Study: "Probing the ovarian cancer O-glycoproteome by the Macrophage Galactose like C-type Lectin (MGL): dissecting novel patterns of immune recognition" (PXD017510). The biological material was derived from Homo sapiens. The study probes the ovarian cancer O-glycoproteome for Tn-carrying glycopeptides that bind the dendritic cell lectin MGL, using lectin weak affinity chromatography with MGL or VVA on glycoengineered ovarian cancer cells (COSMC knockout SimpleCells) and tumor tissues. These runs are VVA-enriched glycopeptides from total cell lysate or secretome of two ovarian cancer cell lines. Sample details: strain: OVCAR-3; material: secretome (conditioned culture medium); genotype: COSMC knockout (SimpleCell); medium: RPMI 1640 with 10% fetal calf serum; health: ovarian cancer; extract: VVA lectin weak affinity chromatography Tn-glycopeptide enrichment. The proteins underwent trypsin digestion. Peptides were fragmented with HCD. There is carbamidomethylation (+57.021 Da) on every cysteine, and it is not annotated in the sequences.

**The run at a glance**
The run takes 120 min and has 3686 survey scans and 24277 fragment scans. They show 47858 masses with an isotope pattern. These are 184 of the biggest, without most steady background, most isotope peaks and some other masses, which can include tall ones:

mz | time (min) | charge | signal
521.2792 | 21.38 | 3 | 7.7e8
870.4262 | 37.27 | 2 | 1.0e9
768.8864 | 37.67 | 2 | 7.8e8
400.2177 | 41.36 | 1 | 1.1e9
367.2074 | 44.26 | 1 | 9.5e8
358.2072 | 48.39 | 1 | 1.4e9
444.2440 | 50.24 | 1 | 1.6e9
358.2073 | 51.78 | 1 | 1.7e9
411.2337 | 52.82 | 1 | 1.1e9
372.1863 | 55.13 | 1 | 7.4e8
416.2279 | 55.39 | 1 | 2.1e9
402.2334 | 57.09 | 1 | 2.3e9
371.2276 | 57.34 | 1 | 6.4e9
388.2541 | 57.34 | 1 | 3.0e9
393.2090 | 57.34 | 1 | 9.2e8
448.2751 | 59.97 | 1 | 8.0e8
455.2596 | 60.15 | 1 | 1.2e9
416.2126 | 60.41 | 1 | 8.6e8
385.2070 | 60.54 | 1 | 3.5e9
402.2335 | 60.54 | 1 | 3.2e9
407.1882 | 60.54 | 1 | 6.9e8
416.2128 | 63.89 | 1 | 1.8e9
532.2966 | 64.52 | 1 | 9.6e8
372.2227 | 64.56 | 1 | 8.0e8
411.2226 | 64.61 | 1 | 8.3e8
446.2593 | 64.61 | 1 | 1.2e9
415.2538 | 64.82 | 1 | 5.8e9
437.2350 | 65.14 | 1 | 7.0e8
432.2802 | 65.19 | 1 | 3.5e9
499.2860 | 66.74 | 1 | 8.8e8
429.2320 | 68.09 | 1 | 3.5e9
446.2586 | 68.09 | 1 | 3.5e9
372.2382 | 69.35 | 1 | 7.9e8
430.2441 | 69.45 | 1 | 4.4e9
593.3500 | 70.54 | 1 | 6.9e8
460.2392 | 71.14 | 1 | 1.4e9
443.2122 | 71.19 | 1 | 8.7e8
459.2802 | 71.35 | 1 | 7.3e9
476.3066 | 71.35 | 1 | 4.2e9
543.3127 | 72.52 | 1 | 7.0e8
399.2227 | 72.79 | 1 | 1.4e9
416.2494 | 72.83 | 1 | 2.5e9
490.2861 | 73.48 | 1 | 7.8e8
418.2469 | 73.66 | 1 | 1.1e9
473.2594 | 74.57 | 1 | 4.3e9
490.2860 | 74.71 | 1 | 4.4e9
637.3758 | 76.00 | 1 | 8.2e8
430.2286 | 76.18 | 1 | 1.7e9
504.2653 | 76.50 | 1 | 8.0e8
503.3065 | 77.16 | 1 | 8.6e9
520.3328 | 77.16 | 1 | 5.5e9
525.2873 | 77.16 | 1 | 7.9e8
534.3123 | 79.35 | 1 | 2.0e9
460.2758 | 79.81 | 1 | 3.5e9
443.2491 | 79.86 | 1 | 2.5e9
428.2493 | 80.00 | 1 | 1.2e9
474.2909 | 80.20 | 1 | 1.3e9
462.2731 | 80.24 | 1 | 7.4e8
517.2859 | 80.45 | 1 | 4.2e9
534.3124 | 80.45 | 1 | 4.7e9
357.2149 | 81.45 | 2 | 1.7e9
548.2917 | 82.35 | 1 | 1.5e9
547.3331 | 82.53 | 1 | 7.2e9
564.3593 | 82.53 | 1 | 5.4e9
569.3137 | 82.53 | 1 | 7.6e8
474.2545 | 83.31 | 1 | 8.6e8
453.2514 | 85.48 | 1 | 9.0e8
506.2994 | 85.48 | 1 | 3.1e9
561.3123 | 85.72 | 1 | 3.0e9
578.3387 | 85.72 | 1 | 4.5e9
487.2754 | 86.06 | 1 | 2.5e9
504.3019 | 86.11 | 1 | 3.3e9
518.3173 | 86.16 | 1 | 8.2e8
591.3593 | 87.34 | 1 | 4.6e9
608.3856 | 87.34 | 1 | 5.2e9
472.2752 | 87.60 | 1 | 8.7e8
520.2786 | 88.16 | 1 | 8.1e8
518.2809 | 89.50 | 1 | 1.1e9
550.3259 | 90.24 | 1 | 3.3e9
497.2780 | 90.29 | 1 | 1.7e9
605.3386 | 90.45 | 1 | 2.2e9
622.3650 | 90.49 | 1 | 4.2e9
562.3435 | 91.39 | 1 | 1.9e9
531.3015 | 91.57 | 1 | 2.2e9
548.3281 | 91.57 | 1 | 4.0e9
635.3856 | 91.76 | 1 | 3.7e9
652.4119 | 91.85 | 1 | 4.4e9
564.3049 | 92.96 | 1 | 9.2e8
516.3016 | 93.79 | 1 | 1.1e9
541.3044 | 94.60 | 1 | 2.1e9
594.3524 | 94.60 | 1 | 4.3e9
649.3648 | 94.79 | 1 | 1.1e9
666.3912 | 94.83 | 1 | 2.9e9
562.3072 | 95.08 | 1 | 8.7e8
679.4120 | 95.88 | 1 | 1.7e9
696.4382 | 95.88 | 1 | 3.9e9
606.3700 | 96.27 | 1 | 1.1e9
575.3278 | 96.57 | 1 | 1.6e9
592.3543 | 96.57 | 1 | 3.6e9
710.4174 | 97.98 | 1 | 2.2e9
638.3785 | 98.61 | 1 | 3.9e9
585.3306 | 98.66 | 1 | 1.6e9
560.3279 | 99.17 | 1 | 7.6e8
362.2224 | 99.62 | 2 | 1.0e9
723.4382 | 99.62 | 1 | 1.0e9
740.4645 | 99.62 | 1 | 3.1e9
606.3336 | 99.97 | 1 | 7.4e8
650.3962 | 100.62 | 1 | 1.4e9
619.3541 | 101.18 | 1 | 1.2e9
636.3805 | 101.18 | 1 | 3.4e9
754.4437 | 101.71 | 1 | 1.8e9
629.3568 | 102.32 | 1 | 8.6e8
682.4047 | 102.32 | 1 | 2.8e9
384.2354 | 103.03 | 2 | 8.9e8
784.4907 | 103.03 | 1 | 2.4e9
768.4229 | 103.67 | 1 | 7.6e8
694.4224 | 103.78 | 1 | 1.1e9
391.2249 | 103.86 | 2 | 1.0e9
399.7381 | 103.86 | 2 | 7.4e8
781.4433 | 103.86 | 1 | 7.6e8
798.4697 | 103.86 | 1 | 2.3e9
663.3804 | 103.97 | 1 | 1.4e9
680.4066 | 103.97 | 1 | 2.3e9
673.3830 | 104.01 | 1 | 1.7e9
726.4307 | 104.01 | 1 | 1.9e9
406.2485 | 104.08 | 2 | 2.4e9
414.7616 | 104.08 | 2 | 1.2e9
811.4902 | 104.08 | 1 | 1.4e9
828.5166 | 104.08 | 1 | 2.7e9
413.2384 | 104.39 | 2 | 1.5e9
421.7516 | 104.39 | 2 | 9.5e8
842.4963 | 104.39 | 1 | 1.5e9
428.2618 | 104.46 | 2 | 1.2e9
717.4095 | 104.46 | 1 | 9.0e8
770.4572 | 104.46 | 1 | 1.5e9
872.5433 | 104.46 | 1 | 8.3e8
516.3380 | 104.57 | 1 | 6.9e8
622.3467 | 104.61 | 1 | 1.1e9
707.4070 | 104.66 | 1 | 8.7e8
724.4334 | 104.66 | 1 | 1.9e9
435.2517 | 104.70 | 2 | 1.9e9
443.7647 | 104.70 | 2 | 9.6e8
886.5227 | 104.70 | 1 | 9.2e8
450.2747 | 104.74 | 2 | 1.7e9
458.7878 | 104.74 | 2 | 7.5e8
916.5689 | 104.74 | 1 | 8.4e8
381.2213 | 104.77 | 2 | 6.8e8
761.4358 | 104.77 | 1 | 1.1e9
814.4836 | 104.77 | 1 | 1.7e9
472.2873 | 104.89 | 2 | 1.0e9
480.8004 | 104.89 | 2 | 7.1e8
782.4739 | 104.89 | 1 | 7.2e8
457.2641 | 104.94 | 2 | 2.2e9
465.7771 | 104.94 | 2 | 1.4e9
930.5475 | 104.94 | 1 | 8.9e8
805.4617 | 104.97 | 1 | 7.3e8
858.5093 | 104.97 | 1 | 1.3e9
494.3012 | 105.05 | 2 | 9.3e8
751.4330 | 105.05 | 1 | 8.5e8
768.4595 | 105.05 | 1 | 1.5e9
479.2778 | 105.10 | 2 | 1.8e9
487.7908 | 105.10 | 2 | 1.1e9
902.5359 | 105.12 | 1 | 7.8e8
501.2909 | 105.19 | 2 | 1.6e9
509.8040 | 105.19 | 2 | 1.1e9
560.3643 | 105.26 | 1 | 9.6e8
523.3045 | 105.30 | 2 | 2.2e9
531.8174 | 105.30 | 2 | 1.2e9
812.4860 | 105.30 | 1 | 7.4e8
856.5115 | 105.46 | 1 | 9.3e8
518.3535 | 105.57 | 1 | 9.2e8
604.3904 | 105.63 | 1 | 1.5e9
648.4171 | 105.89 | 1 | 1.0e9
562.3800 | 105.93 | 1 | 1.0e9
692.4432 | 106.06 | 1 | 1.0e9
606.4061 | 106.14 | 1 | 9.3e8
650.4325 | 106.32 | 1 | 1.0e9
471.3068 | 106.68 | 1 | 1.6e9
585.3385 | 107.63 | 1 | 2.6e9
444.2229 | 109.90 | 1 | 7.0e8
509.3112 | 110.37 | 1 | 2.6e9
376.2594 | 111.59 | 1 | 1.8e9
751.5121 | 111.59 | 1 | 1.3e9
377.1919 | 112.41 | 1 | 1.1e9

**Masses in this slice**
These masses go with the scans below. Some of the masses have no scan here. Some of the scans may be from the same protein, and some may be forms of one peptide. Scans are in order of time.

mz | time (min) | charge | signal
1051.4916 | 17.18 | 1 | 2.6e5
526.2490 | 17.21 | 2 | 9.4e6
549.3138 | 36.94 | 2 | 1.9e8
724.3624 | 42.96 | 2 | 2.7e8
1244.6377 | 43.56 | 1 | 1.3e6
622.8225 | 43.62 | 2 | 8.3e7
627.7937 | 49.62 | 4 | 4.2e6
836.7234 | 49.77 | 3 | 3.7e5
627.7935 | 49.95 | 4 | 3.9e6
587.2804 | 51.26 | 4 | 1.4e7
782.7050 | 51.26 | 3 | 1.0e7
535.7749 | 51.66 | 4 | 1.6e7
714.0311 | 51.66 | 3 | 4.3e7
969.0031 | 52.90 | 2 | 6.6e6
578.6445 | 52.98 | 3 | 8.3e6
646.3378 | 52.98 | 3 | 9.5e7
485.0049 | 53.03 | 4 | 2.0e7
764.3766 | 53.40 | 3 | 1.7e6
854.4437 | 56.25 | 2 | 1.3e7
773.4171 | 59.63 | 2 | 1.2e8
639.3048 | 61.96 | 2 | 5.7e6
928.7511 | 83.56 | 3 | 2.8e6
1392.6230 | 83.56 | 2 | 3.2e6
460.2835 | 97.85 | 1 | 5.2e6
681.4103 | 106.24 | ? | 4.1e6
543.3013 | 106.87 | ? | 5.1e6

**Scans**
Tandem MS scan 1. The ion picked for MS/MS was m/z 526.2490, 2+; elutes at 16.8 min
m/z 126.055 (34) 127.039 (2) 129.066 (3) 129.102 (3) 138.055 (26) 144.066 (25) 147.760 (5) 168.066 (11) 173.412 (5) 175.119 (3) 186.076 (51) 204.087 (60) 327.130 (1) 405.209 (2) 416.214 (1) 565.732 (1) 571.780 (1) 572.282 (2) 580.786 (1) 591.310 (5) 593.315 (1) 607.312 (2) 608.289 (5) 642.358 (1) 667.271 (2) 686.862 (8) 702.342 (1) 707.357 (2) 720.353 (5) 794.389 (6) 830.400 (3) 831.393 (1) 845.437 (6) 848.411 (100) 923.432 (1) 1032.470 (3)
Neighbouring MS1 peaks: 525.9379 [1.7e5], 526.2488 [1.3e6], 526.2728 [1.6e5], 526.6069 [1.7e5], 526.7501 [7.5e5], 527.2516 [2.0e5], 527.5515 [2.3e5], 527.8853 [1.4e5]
Proposed peptide: GAESVTER and O-linked sugar of composition HexNAc1 (+203.079 Da), position not fixed by the fragments, highly likely
From: Versican core protein (VCAN, P13611)
Interpreted peaks: 848.411 (Y0), 204.087 (HexNAc), 186.076 (HexNAc-H2O), 138.055 (HexNAc fragment), 144.066 (HexNAc fragment), 168.066 (HexNAc-2H2O), 591.310 (y5), 720.353 (y6), 175.119 (y1), 129.066 (b2), 405.209 (y3), 327.130 (b4-H2O), 702.342 (y6-H2O)

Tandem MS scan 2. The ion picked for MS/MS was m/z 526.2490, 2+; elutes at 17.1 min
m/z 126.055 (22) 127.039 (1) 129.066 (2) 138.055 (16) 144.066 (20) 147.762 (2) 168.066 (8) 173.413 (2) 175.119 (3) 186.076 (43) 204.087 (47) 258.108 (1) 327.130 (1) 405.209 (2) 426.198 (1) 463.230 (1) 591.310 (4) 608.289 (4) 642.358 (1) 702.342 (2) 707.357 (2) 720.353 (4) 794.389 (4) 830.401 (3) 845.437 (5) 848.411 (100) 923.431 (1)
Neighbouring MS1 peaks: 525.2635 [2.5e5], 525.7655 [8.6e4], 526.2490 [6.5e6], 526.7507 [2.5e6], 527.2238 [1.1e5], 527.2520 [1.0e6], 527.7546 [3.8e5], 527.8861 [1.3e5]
Proposed peptide: GAESVTER, carrying O-linked sugar of composition HexNAc1 (+203.079 Da) at an undetermined site, highly likely
From: Versican core protein (VCAN, P13611)
Interpreted peaks: 848.411 (Y0), 204.087 (HexNAc), 186.076 (HexNAc-H2O), 144.066 (HexNAc fragment), 138.055 (HexNAc fragment), 168.066 (HexNAc-2H2O), 720.353 (y6), 591.310 (y5), 175.119 (y1), 129.066 (b2), 405.209 (y3), 702.342 (y6-H2O), 258.108 (b3), 327.130 (b4-H2O), 426.198 (b5-H2O)

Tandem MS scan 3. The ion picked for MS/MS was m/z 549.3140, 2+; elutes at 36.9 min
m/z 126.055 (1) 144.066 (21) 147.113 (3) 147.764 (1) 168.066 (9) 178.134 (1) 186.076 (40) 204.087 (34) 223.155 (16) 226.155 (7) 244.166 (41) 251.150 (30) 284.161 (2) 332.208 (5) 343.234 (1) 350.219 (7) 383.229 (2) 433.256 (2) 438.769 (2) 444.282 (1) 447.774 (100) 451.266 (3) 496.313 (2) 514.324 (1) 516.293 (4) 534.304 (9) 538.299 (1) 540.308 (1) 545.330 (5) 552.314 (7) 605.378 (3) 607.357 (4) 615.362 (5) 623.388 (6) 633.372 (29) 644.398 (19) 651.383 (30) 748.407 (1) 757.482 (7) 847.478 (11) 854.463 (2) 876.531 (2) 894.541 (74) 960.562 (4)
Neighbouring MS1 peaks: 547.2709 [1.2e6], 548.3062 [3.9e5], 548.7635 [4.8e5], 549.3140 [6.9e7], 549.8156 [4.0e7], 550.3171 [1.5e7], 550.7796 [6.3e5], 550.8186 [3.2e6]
Proposed peptide: HLVTT[+203.0794]VPK, about even; or HLVT[+203.0794]TVPK, less likely
The site of the modification is ambiguous.
From: Versican core protein (VCAN, P13611), if the peptide is right
Interpreted peaks under the best match: 244.166 (y2), 251.150 (b2), 223.155 (a2), 847.478 (y6), 226.155 (y2-H2O), 350.219 (b3), 332.208 (b3-H2O), 960.562 (y7), 451.266 (b4), 147.113 (y1), 433.256 (b4-H2O), 854.463 (b6), 748.407 (y5), 343.234 (y3), 540.308 (p-H2O++)

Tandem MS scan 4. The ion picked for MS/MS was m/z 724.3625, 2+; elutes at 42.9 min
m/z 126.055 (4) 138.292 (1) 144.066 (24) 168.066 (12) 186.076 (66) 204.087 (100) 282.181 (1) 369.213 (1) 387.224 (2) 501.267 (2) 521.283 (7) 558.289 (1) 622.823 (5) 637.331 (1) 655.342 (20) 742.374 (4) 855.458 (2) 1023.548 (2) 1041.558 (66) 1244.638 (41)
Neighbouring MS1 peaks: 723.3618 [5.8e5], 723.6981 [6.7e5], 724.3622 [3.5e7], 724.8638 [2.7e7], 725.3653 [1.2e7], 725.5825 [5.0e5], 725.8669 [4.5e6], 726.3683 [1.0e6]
Proposed peptide: no reliable match

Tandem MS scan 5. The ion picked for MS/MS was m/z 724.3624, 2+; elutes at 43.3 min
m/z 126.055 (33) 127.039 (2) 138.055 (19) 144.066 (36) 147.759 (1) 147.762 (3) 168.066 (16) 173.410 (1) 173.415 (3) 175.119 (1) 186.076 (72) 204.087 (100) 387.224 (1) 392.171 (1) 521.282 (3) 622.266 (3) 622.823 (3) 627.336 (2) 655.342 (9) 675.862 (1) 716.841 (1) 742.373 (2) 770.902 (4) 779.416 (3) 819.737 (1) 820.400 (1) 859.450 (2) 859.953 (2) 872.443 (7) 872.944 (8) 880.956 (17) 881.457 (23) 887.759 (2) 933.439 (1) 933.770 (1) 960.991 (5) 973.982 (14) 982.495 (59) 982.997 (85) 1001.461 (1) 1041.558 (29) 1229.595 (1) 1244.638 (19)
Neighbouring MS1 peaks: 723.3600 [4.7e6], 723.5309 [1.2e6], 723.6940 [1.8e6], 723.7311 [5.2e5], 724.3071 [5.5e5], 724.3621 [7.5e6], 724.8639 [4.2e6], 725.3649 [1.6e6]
Proposed peptide: no reliable match

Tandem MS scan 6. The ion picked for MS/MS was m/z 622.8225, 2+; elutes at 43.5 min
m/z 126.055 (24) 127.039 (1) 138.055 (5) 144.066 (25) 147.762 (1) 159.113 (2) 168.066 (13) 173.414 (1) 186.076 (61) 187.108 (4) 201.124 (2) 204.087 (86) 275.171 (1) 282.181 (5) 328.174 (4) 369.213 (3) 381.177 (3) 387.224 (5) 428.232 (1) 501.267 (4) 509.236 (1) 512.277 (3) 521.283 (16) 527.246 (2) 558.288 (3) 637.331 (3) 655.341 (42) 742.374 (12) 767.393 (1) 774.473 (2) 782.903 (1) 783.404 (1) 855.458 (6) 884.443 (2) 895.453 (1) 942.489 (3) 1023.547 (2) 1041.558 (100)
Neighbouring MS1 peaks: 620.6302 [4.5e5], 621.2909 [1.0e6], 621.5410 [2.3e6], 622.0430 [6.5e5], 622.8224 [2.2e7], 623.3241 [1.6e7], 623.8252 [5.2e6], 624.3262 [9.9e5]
Proposed peptide: VSLSPGPEQK with O-linked sugar of composition HexNAc1 (+203.079 Da); the site is not settled, highly likely
From: Versican core protein (VCAN, P13611)
Interpreted peaks: 1041.558 (Y0), 204.087 (HexNAc), 186.076 (HexNAc-H2O), 655.341 (y6), 144.066 (HexNAc fragment), 521.283 (Y0++), 168.066 (HexNAc-2H2O), 742.374 (y7), 855.458 (y8), 138.055 (HexNAc fragment), 387.224 (b4), 282.181 (b3-H2O), 328.174 (y6++), 187.108 (b2), 501.267 (y4), 558.288 (y5), 637.331 (y6-H2O), 942.489 (y9), 369.213 (b4-H2O), 381.177 (internal-PGPE), 201.124 (internal-SL), 159.113 (a2), 428.232 (y8++), 275.171 (y2), 509.236 (internal-PGPEQ), 767.393 (b8), 895.453 (b9)

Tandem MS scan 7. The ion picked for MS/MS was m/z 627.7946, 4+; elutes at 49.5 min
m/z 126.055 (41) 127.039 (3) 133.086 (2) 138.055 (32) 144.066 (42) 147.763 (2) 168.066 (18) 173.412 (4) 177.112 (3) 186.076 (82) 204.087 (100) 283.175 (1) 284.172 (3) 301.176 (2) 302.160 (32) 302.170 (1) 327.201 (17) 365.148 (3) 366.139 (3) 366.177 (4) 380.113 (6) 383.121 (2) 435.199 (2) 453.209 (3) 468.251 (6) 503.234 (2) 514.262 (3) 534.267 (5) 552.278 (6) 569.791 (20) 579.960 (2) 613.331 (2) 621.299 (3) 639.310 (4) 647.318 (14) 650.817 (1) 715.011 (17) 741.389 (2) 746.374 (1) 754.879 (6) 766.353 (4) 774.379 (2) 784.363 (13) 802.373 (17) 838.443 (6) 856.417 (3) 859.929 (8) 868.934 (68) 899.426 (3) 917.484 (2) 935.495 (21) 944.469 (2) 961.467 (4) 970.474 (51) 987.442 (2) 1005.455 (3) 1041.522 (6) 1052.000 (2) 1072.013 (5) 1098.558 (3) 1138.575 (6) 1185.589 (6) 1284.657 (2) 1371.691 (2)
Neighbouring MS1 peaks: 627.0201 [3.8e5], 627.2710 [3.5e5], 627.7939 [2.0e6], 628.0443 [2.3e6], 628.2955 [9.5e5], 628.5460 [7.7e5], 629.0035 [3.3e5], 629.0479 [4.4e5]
Proposed peptide: IDHSVSYPPGAVTEHK with O-linked sugar of composition HexNAc3Hex1 (+771.291 Da) (unlocalised), highly likely
From: Versican core protein (VCAN, P13611)
Interpreted peaks: 204.087 (HexNAc), 186.076 (HexNAc-H2O), 868.934 (Y0++), 970.474 (Y1++), 144.066 (HexNAc fragment), 138.055 (HexNAc fragment), 935.495 (y9), 168.066 (HexNAc-2H2O), 802.373 (b7), 647.318 (Y1+++), 784.363 (b7-H2O), 838.443 (y8), 754.879 (y14++), 468.251 (y9++), 552.278 (b5), 1185.589 (y11), 534.267 (b5-H2O), 366.177 (b3), 639.310 (b6), 621.299 (b6-H2O), 366.139 (HexHexNAc), 453.209 (b4), 514.262 (y4), 1098.558 (y10), 899.426 (b8), 284.172 (y2), 774.379 (a7), 917.484 (y9-H2O), 435.199 (b4-H2O), 741.389 (y7), 1371.691 (y13), 1284.657 (y12), 613.331 (y5)

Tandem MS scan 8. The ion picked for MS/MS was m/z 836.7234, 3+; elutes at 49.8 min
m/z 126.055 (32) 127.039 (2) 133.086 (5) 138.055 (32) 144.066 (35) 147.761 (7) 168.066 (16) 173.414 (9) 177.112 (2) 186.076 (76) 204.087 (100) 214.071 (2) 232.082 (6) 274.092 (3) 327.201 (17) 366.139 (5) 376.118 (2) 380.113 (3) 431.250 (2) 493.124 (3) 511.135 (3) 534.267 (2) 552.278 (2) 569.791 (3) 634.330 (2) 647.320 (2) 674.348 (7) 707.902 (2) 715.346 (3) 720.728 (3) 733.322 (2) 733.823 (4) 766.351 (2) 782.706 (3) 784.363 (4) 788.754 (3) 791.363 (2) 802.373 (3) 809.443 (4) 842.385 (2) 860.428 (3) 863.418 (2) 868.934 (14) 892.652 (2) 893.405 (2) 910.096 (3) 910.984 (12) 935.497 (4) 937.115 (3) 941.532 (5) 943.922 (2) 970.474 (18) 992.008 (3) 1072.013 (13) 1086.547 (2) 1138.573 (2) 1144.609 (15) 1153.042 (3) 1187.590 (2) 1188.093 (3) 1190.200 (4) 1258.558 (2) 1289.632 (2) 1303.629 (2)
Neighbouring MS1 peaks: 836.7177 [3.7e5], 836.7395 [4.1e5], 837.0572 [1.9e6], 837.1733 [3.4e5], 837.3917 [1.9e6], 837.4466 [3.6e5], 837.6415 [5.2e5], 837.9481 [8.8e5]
Proposed peptide: no peptide assigned

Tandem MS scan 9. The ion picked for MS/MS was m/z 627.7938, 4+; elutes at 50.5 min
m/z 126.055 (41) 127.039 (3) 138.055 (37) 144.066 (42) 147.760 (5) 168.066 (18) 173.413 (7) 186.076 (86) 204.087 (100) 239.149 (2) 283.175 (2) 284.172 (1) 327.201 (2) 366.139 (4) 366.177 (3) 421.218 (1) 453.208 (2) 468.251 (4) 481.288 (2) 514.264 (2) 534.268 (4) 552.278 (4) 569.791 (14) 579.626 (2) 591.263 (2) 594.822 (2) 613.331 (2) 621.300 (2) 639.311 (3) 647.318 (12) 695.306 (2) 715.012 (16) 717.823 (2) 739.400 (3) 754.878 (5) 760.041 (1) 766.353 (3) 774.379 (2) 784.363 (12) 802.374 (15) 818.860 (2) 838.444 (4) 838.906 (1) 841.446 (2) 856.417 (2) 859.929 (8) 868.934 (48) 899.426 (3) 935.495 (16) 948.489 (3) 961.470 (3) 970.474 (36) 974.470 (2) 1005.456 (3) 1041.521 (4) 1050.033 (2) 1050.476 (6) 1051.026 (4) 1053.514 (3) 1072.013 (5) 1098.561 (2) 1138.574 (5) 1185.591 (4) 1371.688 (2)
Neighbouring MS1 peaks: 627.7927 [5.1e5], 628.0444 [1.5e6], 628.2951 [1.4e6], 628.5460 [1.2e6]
Proposed peptide: IDHSVSYPPGAVTEHK with O-linked sugar of composition HexNAc3Hex1 (+771.291 Da); the site is not settled, highly likely
From: Versican core protein (VCAN, P13611)
Interpreted peaks: 204.087 (HexNAc), 186.076 (HexNAc-H2O), 868.934 (Y0++), 144.066 (HexNAc fragment), 138.055 (HexNAc fragment), 970.474 (Y1++), 168.066 (HexNAc-2H2O), 935.495 (y9), 802.374 (b7), 647.318 (Y1+++), 784.363 (b7-H2O), 754.878 (y14++), 534.268 (b5-H2O), 1185.591 (y11), 838.444 (y8), 366.139 (HexHexNAc), 468.251 (y9++), 552.278 (b5), 366.177 (b3), 639.311 (b6), 899.426 (b8), 453.208 (b4), 1098.561 (y10), 514.264 (y4), 621.300 (b6-H2O), 774.379 (a7), 613.331 (y5), 1371.688 (y13), 579.626 (Y0+++), 284.172 (y2)

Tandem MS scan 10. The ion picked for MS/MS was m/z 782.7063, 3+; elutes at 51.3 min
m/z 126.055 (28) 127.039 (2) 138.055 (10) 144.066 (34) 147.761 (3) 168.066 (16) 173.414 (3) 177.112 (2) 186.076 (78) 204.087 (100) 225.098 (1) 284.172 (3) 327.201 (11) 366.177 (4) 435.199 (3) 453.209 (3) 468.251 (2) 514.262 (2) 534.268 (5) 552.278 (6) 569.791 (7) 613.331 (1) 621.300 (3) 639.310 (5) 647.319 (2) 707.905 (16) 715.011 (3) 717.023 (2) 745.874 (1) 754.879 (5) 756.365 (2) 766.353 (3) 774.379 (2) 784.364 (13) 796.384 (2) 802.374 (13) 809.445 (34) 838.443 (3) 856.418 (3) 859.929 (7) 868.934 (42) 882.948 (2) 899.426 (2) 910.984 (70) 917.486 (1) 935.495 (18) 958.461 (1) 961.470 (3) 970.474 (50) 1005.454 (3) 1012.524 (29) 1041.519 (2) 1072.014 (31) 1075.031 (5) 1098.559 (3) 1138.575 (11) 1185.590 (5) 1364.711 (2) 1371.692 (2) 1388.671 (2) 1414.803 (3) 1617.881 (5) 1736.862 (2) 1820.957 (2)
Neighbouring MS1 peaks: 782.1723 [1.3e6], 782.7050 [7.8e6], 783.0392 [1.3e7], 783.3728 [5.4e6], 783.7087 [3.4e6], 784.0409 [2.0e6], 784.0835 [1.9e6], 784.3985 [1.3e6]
Proposed peptide: IDHSVSYPPGAVTEHK + O-linked sugar of composition HexNAc3 (+609.238 Da) (site open), highly likely
From: Versican core protein (VCAN, P13611)
Interpreted peaks: 204.087 (HexNAc), 186.076 (HexNAc-H2O), 970.474 (Y1++), 868.934 (Y0++), 144.066 (HexNAc fragment), 935.495 (y9), 168.066 (HexNAc-2H2O), 784.364 (b7-H2O), 802.374 (b7), 138.055 (HexNAc fragment), 552.278 (b5), 534.268 (b5-H2O), 754.879 (y14++), 1185.590 (y11), 639.310 (b6), 366.177 (b3), 1098.559 (y10), 838.443 (y8), 621.300 (b6-H2O), 453.209 (b4), 435.199 (b4-H2O), 284.172 (y2), 468.251 (y9++), 647.319 (Y1+++), 774.379 (a7), 514.262 (y4), 1736.862 (Y0), 1371.692 (y13), 899.426 (b8), 917.486 (y9-H2O), 613.331 (y5), 745.874 (y14-H2O++), 225.098 (internal-HS)

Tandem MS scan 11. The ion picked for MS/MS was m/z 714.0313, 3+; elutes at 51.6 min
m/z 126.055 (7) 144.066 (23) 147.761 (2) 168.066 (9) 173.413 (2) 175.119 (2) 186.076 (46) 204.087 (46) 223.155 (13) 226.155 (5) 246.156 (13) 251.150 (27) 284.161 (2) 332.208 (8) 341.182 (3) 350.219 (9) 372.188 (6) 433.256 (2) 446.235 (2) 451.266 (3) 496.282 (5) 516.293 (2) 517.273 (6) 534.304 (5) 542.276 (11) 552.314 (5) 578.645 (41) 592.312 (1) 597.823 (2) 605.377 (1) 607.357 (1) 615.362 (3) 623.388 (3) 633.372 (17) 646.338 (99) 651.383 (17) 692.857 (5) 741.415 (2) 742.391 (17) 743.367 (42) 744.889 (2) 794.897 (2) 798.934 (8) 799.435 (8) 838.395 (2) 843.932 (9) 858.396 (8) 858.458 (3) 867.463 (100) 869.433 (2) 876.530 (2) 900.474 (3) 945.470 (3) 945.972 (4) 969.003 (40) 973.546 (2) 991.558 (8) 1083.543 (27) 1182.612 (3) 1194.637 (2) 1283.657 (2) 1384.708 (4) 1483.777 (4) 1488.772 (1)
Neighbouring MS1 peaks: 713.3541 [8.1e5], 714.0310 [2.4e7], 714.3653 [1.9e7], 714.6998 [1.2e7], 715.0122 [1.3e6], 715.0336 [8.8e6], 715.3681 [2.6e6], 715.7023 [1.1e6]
Proposed peptide: HLVT[+203.0794]T[+203.0794]VPKDPEAAEAR, more likely than not
From: Versican core protein (VCAN, P13611), if the peptide is right
Interpreted peaks: 743.367 (y7), 251.150 (b2), 1083.543 (y10), 223.155 (a2), 246.156 (y2), 542.276 (y10++), 350.219 (b3), 858.396 (y8), 332.208 (b3-H2O), 372.188 (y7++), 517.273 (y5), 945.972 (y14++ M+1), 341.182 (internal-PKD), 1182.612 (y11), 945.470 (y14++), 446.235 (y4), 175.119 (y1)

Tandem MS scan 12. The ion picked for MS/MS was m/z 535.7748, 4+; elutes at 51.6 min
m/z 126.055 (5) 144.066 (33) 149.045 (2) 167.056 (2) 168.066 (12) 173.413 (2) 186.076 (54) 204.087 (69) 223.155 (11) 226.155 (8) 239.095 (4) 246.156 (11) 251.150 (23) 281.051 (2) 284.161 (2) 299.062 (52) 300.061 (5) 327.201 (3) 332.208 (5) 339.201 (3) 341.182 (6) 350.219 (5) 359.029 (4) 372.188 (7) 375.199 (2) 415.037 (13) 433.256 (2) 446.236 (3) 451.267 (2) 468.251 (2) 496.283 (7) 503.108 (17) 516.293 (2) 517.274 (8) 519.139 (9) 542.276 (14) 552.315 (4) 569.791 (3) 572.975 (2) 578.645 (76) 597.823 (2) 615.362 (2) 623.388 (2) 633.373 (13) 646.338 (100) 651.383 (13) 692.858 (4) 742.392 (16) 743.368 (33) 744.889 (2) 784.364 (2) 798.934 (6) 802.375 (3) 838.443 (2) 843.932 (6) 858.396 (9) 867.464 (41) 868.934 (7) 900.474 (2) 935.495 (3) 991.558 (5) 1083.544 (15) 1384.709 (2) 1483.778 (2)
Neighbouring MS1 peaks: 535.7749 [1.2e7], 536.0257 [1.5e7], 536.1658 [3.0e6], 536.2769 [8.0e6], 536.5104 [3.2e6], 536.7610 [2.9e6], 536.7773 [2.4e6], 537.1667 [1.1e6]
Proposed peptide: no confident match

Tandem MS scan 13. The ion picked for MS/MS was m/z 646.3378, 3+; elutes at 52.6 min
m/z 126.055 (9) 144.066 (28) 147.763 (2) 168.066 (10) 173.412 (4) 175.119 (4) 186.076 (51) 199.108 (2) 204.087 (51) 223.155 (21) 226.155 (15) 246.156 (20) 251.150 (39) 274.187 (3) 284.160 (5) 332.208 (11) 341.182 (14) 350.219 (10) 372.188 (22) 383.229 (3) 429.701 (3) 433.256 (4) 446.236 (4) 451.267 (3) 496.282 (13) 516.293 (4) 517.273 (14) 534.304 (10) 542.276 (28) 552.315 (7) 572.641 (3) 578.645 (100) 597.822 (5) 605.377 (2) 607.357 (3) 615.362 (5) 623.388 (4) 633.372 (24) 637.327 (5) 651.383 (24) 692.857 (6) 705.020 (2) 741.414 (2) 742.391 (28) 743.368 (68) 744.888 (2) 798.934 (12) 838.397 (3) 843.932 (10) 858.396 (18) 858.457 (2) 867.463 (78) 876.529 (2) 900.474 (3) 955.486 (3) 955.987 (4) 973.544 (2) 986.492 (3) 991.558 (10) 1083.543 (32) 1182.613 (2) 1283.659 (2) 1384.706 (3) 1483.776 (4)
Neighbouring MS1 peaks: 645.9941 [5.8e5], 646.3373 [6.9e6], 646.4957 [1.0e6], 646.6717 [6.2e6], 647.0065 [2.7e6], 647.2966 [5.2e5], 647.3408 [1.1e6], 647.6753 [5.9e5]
Proposed peptide: unassigned

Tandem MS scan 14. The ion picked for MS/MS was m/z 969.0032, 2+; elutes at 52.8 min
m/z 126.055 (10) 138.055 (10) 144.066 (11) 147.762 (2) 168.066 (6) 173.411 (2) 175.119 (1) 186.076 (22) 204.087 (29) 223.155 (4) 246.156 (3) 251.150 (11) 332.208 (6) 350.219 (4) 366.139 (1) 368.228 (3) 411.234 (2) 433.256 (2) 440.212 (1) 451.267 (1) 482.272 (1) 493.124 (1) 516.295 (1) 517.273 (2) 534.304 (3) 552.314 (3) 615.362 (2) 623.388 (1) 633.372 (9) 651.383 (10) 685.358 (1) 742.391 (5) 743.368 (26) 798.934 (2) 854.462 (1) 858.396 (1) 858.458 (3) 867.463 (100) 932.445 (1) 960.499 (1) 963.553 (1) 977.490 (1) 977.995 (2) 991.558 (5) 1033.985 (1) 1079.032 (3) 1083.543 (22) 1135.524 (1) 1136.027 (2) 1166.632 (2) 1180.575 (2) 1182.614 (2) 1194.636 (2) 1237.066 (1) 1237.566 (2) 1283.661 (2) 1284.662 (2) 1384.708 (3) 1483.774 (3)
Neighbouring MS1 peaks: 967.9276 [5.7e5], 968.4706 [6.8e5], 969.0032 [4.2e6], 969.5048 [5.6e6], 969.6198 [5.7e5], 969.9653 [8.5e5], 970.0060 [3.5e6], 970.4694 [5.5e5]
Proposed peptide: no peptide assigned

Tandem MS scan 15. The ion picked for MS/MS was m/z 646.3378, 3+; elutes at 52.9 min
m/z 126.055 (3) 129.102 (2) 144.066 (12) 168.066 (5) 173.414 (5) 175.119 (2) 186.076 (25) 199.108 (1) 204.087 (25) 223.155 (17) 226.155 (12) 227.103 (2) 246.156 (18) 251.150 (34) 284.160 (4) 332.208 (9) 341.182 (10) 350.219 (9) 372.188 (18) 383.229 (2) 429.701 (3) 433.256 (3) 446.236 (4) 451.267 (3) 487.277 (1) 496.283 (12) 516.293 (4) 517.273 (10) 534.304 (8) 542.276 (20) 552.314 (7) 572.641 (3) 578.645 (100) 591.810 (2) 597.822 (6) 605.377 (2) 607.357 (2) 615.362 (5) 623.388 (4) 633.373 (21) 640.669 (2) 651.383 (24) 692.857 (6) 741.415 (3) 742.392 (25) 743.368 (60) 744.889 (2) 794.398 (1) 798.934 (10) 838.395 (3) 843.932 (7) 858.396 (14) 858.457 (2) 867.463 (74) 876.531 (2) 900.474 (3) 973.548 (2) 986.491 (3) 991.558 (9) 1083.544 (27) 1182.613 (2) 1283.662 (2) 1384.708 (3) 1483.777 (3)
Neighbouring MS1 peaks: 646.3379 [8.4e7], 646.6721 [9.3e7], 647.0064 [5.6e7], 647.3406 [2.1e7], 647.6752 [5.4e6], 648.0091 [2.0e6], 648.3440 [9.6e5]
Proposed peptide: HLVTT[+203.0794]VPKDPEAAEAR, more likely than not
From: Versican core protein (VCAN, P13611), if the peptide is right
Interpreted peaks: 743.368 (y7), 251.150 (b2), 1083.544 (y10), 542.276 (y10++), 246.156 (y2), 372.188 (y7++), 223.155 (a2), 858.396 (y8), 517.273 (y5), 341.182 (internal-PKD), 350.219 (b3), 332.208 (b3-H2O), 843.932 (y14++), 597.822 (b9++), 446.236 (y4), 900.474 (y15++), 429.701 (y8++), 986.491 (y9), 433.256 (b4-H2O), 451.267 (b4), 1182.613 (y11), 175.119 (y1), 591.810 (y11++), 794.398 (y13++)

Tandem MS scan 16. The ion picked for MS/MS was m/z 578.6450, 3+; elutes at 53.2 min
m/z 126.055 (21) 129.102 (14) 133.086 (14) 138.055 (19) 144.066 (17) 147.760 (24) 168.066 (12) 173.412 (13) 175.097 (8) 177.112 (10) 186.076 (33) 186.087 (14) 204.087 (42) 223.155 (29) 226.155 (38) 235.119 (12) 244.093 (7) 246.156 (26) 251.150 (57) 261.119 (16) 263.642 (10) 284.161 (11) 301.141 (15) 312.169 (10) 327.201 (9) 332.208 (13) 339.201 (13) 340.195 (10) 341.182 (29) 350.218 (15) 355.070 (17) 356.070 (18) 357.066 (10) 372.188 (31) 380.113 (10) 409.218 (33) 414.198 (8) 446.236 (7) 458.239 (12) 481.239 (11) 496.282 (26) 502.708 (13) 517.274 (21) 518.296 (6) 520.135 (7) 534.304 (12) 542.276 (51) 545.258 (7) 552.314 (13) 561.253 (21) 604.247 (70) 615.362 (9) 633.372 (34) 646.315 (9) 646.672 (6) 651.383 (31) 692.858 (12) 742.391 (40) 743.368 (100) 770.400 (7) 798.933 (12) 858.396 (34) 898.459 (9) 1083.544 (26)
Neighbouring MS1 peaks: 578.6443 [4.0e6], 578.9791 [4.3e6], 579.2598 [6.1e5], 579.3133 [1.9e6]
Proposed peptide: HLVTTVPKDPEAAEAR, almost certain
From: Versican core protein (VCAN, P13611)
Interpreted peaks: 743.368 (y7), 251.150 (b2), 542.276 (y10++), 742.391 (y14++), 226.155 (internal-PK), 633.372 (b6-H2O), 858.396 (y8), 651.383 (b6), 372.188 (y7++), 223.155 (a2), 341.182 (internal-PKD), 496.282 (b9++), 1083.544 (y10), 246.156 (y2), 517.274 (y5), 350.218 (b3), 552.314 (b5), 332.208 (b3-H2O), 798.933 (y15++), 534.304 (b5-H2O), 692.858 (y13++), 646.315 (y6), 446.236 (y4)

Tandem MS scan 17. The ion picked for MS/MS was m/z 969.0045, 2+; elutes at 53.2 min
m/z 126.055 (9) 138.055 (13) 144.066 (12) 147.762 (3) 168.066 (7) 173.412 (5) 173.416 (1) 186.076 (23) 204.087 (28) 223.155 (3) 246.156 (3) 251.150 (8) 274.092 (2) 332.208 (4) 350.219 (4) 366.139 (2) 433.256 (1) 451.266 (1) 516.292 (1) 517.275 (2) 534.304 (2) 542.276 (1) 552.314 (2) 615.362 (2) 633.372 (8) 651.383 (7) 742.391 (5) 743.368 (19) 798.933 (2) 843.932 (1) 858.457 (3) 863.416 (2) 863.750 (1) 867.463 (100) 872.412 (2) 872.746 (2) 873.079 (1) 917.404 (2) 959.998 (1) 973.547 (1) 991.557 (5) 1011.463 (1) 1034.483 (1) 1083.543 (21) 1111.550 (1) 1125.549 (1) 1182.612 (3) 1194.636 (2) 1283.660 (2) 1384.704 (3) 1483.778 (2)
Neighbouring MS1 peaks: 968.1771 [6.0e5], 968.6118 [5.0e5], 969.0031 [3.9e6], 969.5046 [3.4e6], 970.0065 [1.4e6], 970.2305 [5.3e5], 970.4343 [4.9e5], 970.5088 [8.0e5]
Proposed peptide: HLVTT[+203.0794]VPKDPEAAEAR, less likely
From: Versican core protein (VCAN, P13611), if the peptide is right
Interpreted peaks: 1083.543 (y10), 743.368 (y7), 251.150 (b2), 332.208 (b3-H2O), 350.219 (b3), 246.156 (y2), 223.155 (a2), 1182.612 (y11), 1194.636 (b9), 517.275 (y5), 451.266 (b4), 433.256 (b4-H2O), 959.998 (p-H2O++), 843.932 (y14++), 542.276 (y10++)

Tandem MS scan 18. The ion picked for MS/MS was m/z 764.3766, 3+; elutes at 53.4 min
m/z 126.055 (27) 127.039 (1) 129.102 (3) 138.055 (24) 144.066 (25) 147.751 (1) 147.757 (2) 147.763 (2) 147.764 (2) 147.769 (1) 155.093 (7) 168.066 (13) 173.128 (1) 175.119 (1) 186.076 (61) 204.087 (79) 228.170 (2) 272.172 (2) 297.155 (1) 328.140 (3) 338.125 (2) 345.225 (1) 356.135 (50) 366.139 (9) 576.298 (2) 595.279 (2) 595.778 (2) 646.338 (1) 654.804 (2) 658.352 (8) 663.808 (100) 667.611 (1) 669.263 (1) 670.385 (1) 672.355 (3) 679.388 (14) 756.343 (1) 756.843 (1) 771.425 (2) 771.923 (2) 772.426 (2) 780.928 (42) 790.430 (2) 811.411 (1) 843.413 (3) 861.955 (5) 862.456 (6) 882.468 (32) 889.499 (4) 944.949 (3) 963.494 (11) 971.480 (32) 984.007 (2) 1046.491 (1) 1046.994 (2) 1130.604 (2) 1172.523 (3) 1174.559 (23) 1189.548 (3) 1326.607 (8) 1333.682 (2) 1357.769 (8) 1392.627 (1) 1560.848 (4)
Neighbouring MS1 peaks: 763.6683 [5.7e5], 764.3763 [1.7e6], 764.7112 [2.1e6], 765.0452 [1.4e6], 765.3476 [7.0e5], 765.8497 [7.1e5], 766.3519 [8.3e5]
Proposed peptide: VKTDEVVTLTPR and O-linked sugar of composition HexNAc3Hex2 (+933.344 Da), position not fixed by the fragments, highly likely
From: Versican core protein (VCAN, P13611)
Interpreted peaks: 204.087 (HexNAc), 186.076 (HexNAc-H2O), 780.928 (Y1++), 144.066 (HexNAc fragment), 138.055 (HexNAc fragment), 679.388 (Y0++), 168.066 (HexNAc-2H2O), 366.139 (HexHexNAc), 1357.769 (Y0), 1560.848 (Y1), 672.355 (b6), 272.172 (y2), 228.170 (b2), 771.425 (b7), 1130.604 (y10), 175.119 (y1)

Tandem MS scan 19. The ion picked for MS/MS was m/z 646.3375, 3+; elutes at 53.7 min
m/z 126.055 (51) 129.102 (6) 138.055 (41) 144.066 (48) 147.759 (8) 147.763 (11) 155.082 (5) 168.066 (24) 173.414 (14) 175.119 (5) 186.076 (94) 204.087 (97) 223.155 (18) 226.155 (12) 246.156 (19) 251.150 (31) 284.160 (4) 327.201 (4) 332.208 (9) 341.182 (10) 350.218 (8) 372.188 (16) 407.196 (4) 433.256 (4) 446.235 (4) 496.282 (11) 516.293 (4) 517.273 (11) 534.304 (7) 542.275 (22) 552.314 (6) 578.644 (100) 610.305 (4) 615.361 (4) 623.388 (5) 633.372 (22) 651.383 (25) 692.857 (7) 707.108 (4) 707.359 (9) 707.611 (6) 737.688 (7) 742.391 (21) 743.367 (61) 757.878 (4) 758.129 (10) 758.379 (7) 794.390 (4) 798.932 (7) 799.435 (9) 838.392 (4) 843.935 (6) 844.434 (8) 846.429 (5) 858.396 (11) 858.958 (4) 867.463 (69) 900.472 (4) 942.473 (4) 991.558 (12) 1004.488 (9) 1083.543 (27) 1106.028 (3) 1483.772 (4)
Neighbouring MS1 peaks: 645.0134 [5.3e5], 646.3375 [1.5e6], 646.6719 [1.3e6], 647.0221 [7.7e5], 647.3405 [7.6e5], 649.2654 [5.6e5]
Proposed peptide: HLVTTVPKDPEAAEAR with O-linked sugar of composition HexNAc1 (+203.079 Da) (unlocalised), highly likely
From: Versican core protein (VCAN, P13611)
Interpreted peaks: 578.644 (Y0+++), 204.087 (HexNAc), 186.076 (HexNAc-H2O), 867.463 (Y0++), 743.367 (y7), 144.066 (HexNAc fragment), 138.055 (HexNAc fragment), 251.150 (b2), 1083.543 (y10), 651.383 (b6), 168.066 (HexNAc-2H2O), 542.275 (y10++), 633.372 (b6-H2O), 742.391 (y14++), 246.156 (y2), 223.155 (a2), 372.188 (y7++), 226.155 (internal-PK), 991.558 (b9), 517.273 (y5), 858.396 (y8), 496.282 (b9++), 341.182 (internal-PKD), 799.435 (y15++ M+1), 332.208 (b3-H2O), 350.218 (b3), 798.932 (y15++), 692.857 (y13++), 534.304 (b5-H2O), 552.314 (b5), 623.388 (a6), 175.119 (y1), 446.235 (y4), 1483.772 (y14), 433.256 (b4-H2O)

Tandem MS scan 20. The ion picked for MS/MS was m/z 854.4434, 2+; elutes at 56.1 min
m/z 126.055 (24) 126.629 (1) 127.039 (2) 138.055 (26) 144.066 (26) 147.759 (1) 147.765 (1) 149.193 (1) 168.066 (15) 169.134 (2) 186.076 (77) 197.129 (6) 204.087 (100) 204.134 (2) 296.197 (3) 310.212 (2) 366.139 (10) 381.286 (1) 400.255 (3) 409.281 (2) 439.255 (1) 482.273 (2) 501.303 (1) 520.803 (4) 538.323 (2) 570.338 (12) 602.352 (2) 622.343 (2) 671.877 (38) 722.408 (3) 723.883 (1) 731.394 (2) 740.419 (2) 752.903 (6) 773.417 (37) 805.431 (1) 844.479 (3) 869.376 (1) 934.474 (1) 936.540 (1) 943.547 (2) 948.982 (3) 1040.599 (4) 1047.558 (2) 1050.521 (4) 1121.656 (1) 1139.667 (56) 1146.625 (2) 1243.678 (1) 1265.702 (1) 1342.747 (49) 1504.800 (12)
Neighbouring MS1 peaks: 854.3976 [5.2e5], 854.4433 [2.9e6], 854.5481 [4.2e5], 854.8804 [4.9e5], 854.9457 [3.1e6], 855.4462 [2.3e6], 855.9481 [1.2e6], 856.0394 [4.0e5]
Proposed peptide: VPVLETTPVGK + O-linked sugar of composition HexNAc2Hex1 (+568.212 Da) (site open), highly likely
From: Versican core protein (VCAN, P13611)
Interpreted peaks: 204.087 (HexNAc), 186.076 (HexNAc-H2O), 1139.667 (Y0), 1342.747 (Y1), 671.877 (Y1++), 144.066 (HexNAc fragment), 138.055 (HexNAc fragment), 168.066 (HexNAc-2H2O), 570.338 (Y0++), 366.139 (HexHexNAc), 197.129 (b2), 520.803 (y10++), 1040.599 (y10), 400.255 (y4), 296.197 (b3), 844.479 (y8), 722.408 (b7-H2O), 943.547 (y9), 169.134 (a2), 538.323 (b5), 409.281 (b4), 740.419 (b7), 204.134 (y2), 310.212 (internal-PVL), 602.352 (y6), 731.394 (y7), 501.303 (y5), 936.540 (b9), 381.286 (a4), 439.255 (internal-PVLE)

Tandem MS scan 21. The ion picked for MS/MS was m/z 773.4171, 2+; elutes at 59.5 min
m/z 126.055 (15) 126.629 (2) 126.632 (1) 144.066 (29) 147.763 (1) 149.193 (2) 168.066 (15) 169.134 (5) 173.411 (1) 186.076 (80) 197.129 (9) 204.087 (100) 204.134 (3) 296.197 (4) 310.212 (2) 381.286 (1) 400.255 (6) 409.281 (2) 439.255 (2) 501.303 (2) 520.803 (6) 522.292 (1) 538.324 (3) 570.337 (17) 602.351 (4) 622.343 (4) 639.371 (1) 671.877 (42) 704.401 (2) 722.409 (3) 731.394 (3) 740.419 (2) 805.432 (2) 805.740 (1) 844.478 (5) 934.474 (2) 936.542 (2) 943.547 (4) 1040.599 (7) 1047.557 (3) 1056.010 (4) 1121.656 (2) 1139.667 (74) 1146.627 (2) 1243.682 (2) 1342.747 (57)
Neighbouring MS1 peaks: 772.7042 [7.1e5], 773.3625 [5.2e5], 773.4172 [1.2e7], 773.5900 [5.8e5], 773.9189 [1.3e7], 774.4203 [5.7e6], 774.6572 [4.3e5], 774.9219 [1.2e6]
Proposed peptide: no peptide assigned

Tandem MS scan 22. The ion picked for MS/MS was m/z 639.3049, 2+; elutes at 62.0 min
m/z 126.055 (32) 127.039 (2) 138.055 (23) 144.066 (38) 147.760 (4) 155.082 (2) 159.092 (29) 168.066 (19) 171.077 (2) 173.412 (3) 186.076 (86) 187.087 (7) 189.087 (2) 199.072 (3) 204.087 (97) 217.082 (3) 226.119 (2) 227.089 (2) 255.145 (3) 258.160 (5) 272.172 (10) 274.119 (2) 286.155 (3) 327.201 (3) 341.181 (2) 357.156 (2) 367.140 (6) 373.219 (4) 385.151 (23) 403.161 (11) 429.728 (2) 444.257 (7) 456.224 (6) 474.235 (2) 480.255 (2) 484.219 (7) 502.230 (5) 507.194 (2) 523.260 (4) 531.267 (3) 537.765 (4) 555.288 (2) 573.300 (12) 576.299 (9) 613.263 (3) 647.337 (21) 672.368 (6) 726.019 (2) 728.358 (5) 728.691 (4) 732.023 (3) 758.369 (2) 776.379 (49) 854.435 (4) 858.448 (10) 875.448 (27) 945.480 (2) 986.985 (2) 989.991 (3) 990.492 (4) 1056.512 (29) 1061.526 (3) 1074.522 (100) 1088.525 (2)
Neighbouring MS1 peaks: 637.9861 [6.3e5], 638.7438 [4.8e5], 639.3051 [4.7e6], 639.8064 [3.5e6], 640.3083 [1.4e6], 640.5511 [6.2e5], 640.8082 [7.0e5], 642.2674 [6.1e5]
Proposed peptide: ESWVEATPR plus O-linked sugar of composition HexNAc1 (+203.079 Da), site not determined, highly likely
From: Versican core protein (VCAN, P13611)
Interpreted peaks: 1074.522 (Y0), 204.087 (HexNAc), 186.076 (HexNAc-H2O), 144.066 (HexNAc fragment), 159.092 (imm(W)), 385.151 (b3-H2O), 138.055 (HexNAc fragment), 168.066 (HexNAc-2H2O), 573.300 (y5), 403.161 (b3), 858.448 (y7), 272.172 (y2), 444.257 (y4), 484.219 (b4-H2O), 672.368 (y6), 258.160 (internal-WV-CO), 502.230 (b4), 537.765 (Y0++), 373.219 (y3), 199.072 (b2-H2O), 217.082 (b2), 286.155 (internal-WV), 255.145 (y2-NH3), 613.263 (b5-H2O), 945.480 (y8), 474.235 (a4), 189.087 (a2), 274.119 (internal-SW), 555.288 (y5-H2O), 429.728 (y7++)

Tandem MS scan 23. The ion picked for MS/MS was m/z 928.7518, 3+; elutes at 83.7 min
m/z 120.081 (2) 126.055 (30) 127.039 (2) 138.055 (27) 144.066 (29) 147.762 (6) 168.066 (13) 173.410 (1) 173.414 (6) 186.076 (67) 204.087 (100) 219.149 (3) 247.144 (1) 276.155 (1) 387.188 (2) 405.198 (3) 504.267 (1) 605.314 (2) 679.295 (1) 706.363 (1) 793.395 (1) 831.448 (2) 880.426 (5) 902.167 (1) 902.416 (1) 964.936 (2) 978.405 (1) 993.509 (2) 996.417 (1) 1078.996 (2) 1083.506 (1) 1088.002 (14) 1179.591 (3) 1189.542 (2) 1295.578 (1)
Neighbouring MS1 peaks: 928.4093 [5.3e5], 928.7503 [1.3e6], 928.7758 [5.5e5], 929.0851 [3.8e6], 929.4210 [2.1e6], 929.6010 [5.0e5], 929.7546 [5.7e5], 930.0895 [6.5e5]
Proposed peptide: FVSETDTSEWISSTTVEEK, carrying O-linked sugar of composition HexNAc3 (+609.238 Da) at an undetermined site, highly likely
From: Versican core protein (VCAN, P13611)
Interpreted peaks: 204.087 (HexNAc), 186.076 (HexNAc-H2O), 144.066 (HexNAc fragment), 138.055 (HexNAc fragment), 1088.002 (Y0++), 168.066 (HexNAc-2H2O), 880.426 (y8), 405.198 (y3), 219.149 (a2), 1179.591 (y10), 993.509 (y9), 387.188 (y3-H2O), 964.936 (y17++), 1189.542 (Y1++), 605.314 (y5), 120.081 (imm(F)), 1295.578 (b11), 247.144 (b2), 276.155 (y2), 706.363 (y6), 793.395 (y7), 679.295 (b6), 978.405 (b9-H2O), 504.267 (y4), 996.417 (b9)

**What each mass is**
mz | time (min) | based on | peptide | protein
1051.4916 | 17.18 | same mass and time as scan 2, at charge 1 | GAESVTER and O-linked sugar of composition HexNAc1 (+203.079 Da), position not fixed by the fragments | VCAN
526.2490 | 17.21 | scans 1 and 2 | GAESVTER with O-linked sugar of composition HexNAc1 (+203.079 Da); the site is not settled | VCAN
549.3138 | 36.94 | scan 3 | HLVTT[+203.0794]VPK (only a guess) | VCAN, if the peptide is right
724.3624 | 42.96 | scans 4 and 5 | unknown | -
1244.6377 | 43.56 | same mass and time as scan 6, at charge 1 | VSLSPGPEQK and O-linked sugar of composition HexNAc1 (+203.079 Da), position not fixed by the fragments | VCAN
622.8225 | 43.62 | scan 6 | VSLSPGPEQK + O-linked sugar of composition HexNAc1 (+203.079 Da) (site open) | VCAN
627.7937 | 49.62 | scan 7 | IDHSVSYPPGAVTEHK and O-linked sugar of composition HexNAc3Hex1 (+771.291 Da), position not fixed by the fragments | VCAN
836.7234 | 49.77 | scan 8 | unknown | -
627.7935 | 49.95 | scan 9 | IDHSVSYPPGAVTEHK + O-linked sugar of composition HexNAc3Hex1 (+771.291 Da) (site open) | VCAN
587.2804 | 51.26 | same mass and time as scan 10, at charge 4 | IDHSVSYPPGAVTEHK plus O-linked sugar of composition HexNAc3 (+609.238 Da), site not determined | VCAN
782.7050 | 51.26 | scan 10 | IDHSVSYPPGAVTEHK with O-linked sugar of composition HexNAc3 (+609.238 Da); the site is not settled | VCAN
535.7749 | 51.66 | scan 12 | unknown | -
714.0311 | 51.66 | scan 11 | HLVT[+203.0794]T[+203.0794]VPKDPEAAEAR (uncertain) | VCAN, if the peptide is right
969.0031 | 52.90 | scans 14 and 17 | HLVTT[+203.0794]VPKDPEAAEAR (only a guess) | VCAN, if the peptide is right
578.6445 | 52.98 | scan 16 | HLVTTVPKDPEAAEAR | VCAN
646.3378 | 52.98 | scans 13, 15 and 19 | HLVTTVPKDPEAAEAR with O-linked sugar of composition HexNAc1 (+203.079 Da) (unlocalised) | VCAN
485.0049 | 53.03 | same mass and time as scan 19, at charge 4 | HLVTTVPKDPEAAEAR with O-linked sugar of composition HexNAc1 (+203.079 Da) (unlocalised) | VCAN
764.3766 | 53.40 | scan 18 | VKTDEVVTLTPR and O-linked sugar of composition HexNAc3Hex2 (+933.344 Da), position not fixed by the fragments | VCAN
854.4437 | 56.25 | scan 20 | VPVLETTPVGK, carrying O-linked sugar of composition HexNAc2Hex1 (+568.212 Da) at an undetermined site | VCAN
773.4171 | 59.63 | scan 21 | unknown | -
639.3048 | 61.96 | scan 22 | ESWVEATPR + O-linked sugar of composition HexNAc1 (+203.079 Da) (site open) | VCAN
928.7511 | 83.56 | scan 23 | FVSETDTSEWISSTTVEEK, carrying O-linked sugar of composition HexNAc3 (+609.238 Da) at an undetermined site | VCAN
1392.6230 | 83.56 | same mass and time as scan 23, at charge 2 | FVSETDTSEWISSTTVEEK + O-linked sugar of composition HexNAc3 (+609.238 Da) (site open) | VCAN
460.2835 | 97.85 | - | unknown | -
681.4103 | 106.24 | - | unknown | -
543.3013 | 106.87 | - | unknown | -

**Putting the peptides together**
- Scans 1, 2, 6, 7, 9, 10, 16, 18, 19, 20, 22 and 23: 8 peptides of Versican core protein (VCAN, P13611). These scans cover residues 1087-1125, 1130-1139, 1415-1430, 1518-1525, 1617-1625 and 1705-1723 of its 3396 residues. Scans 3, 11, 15 and 17 may belong here too.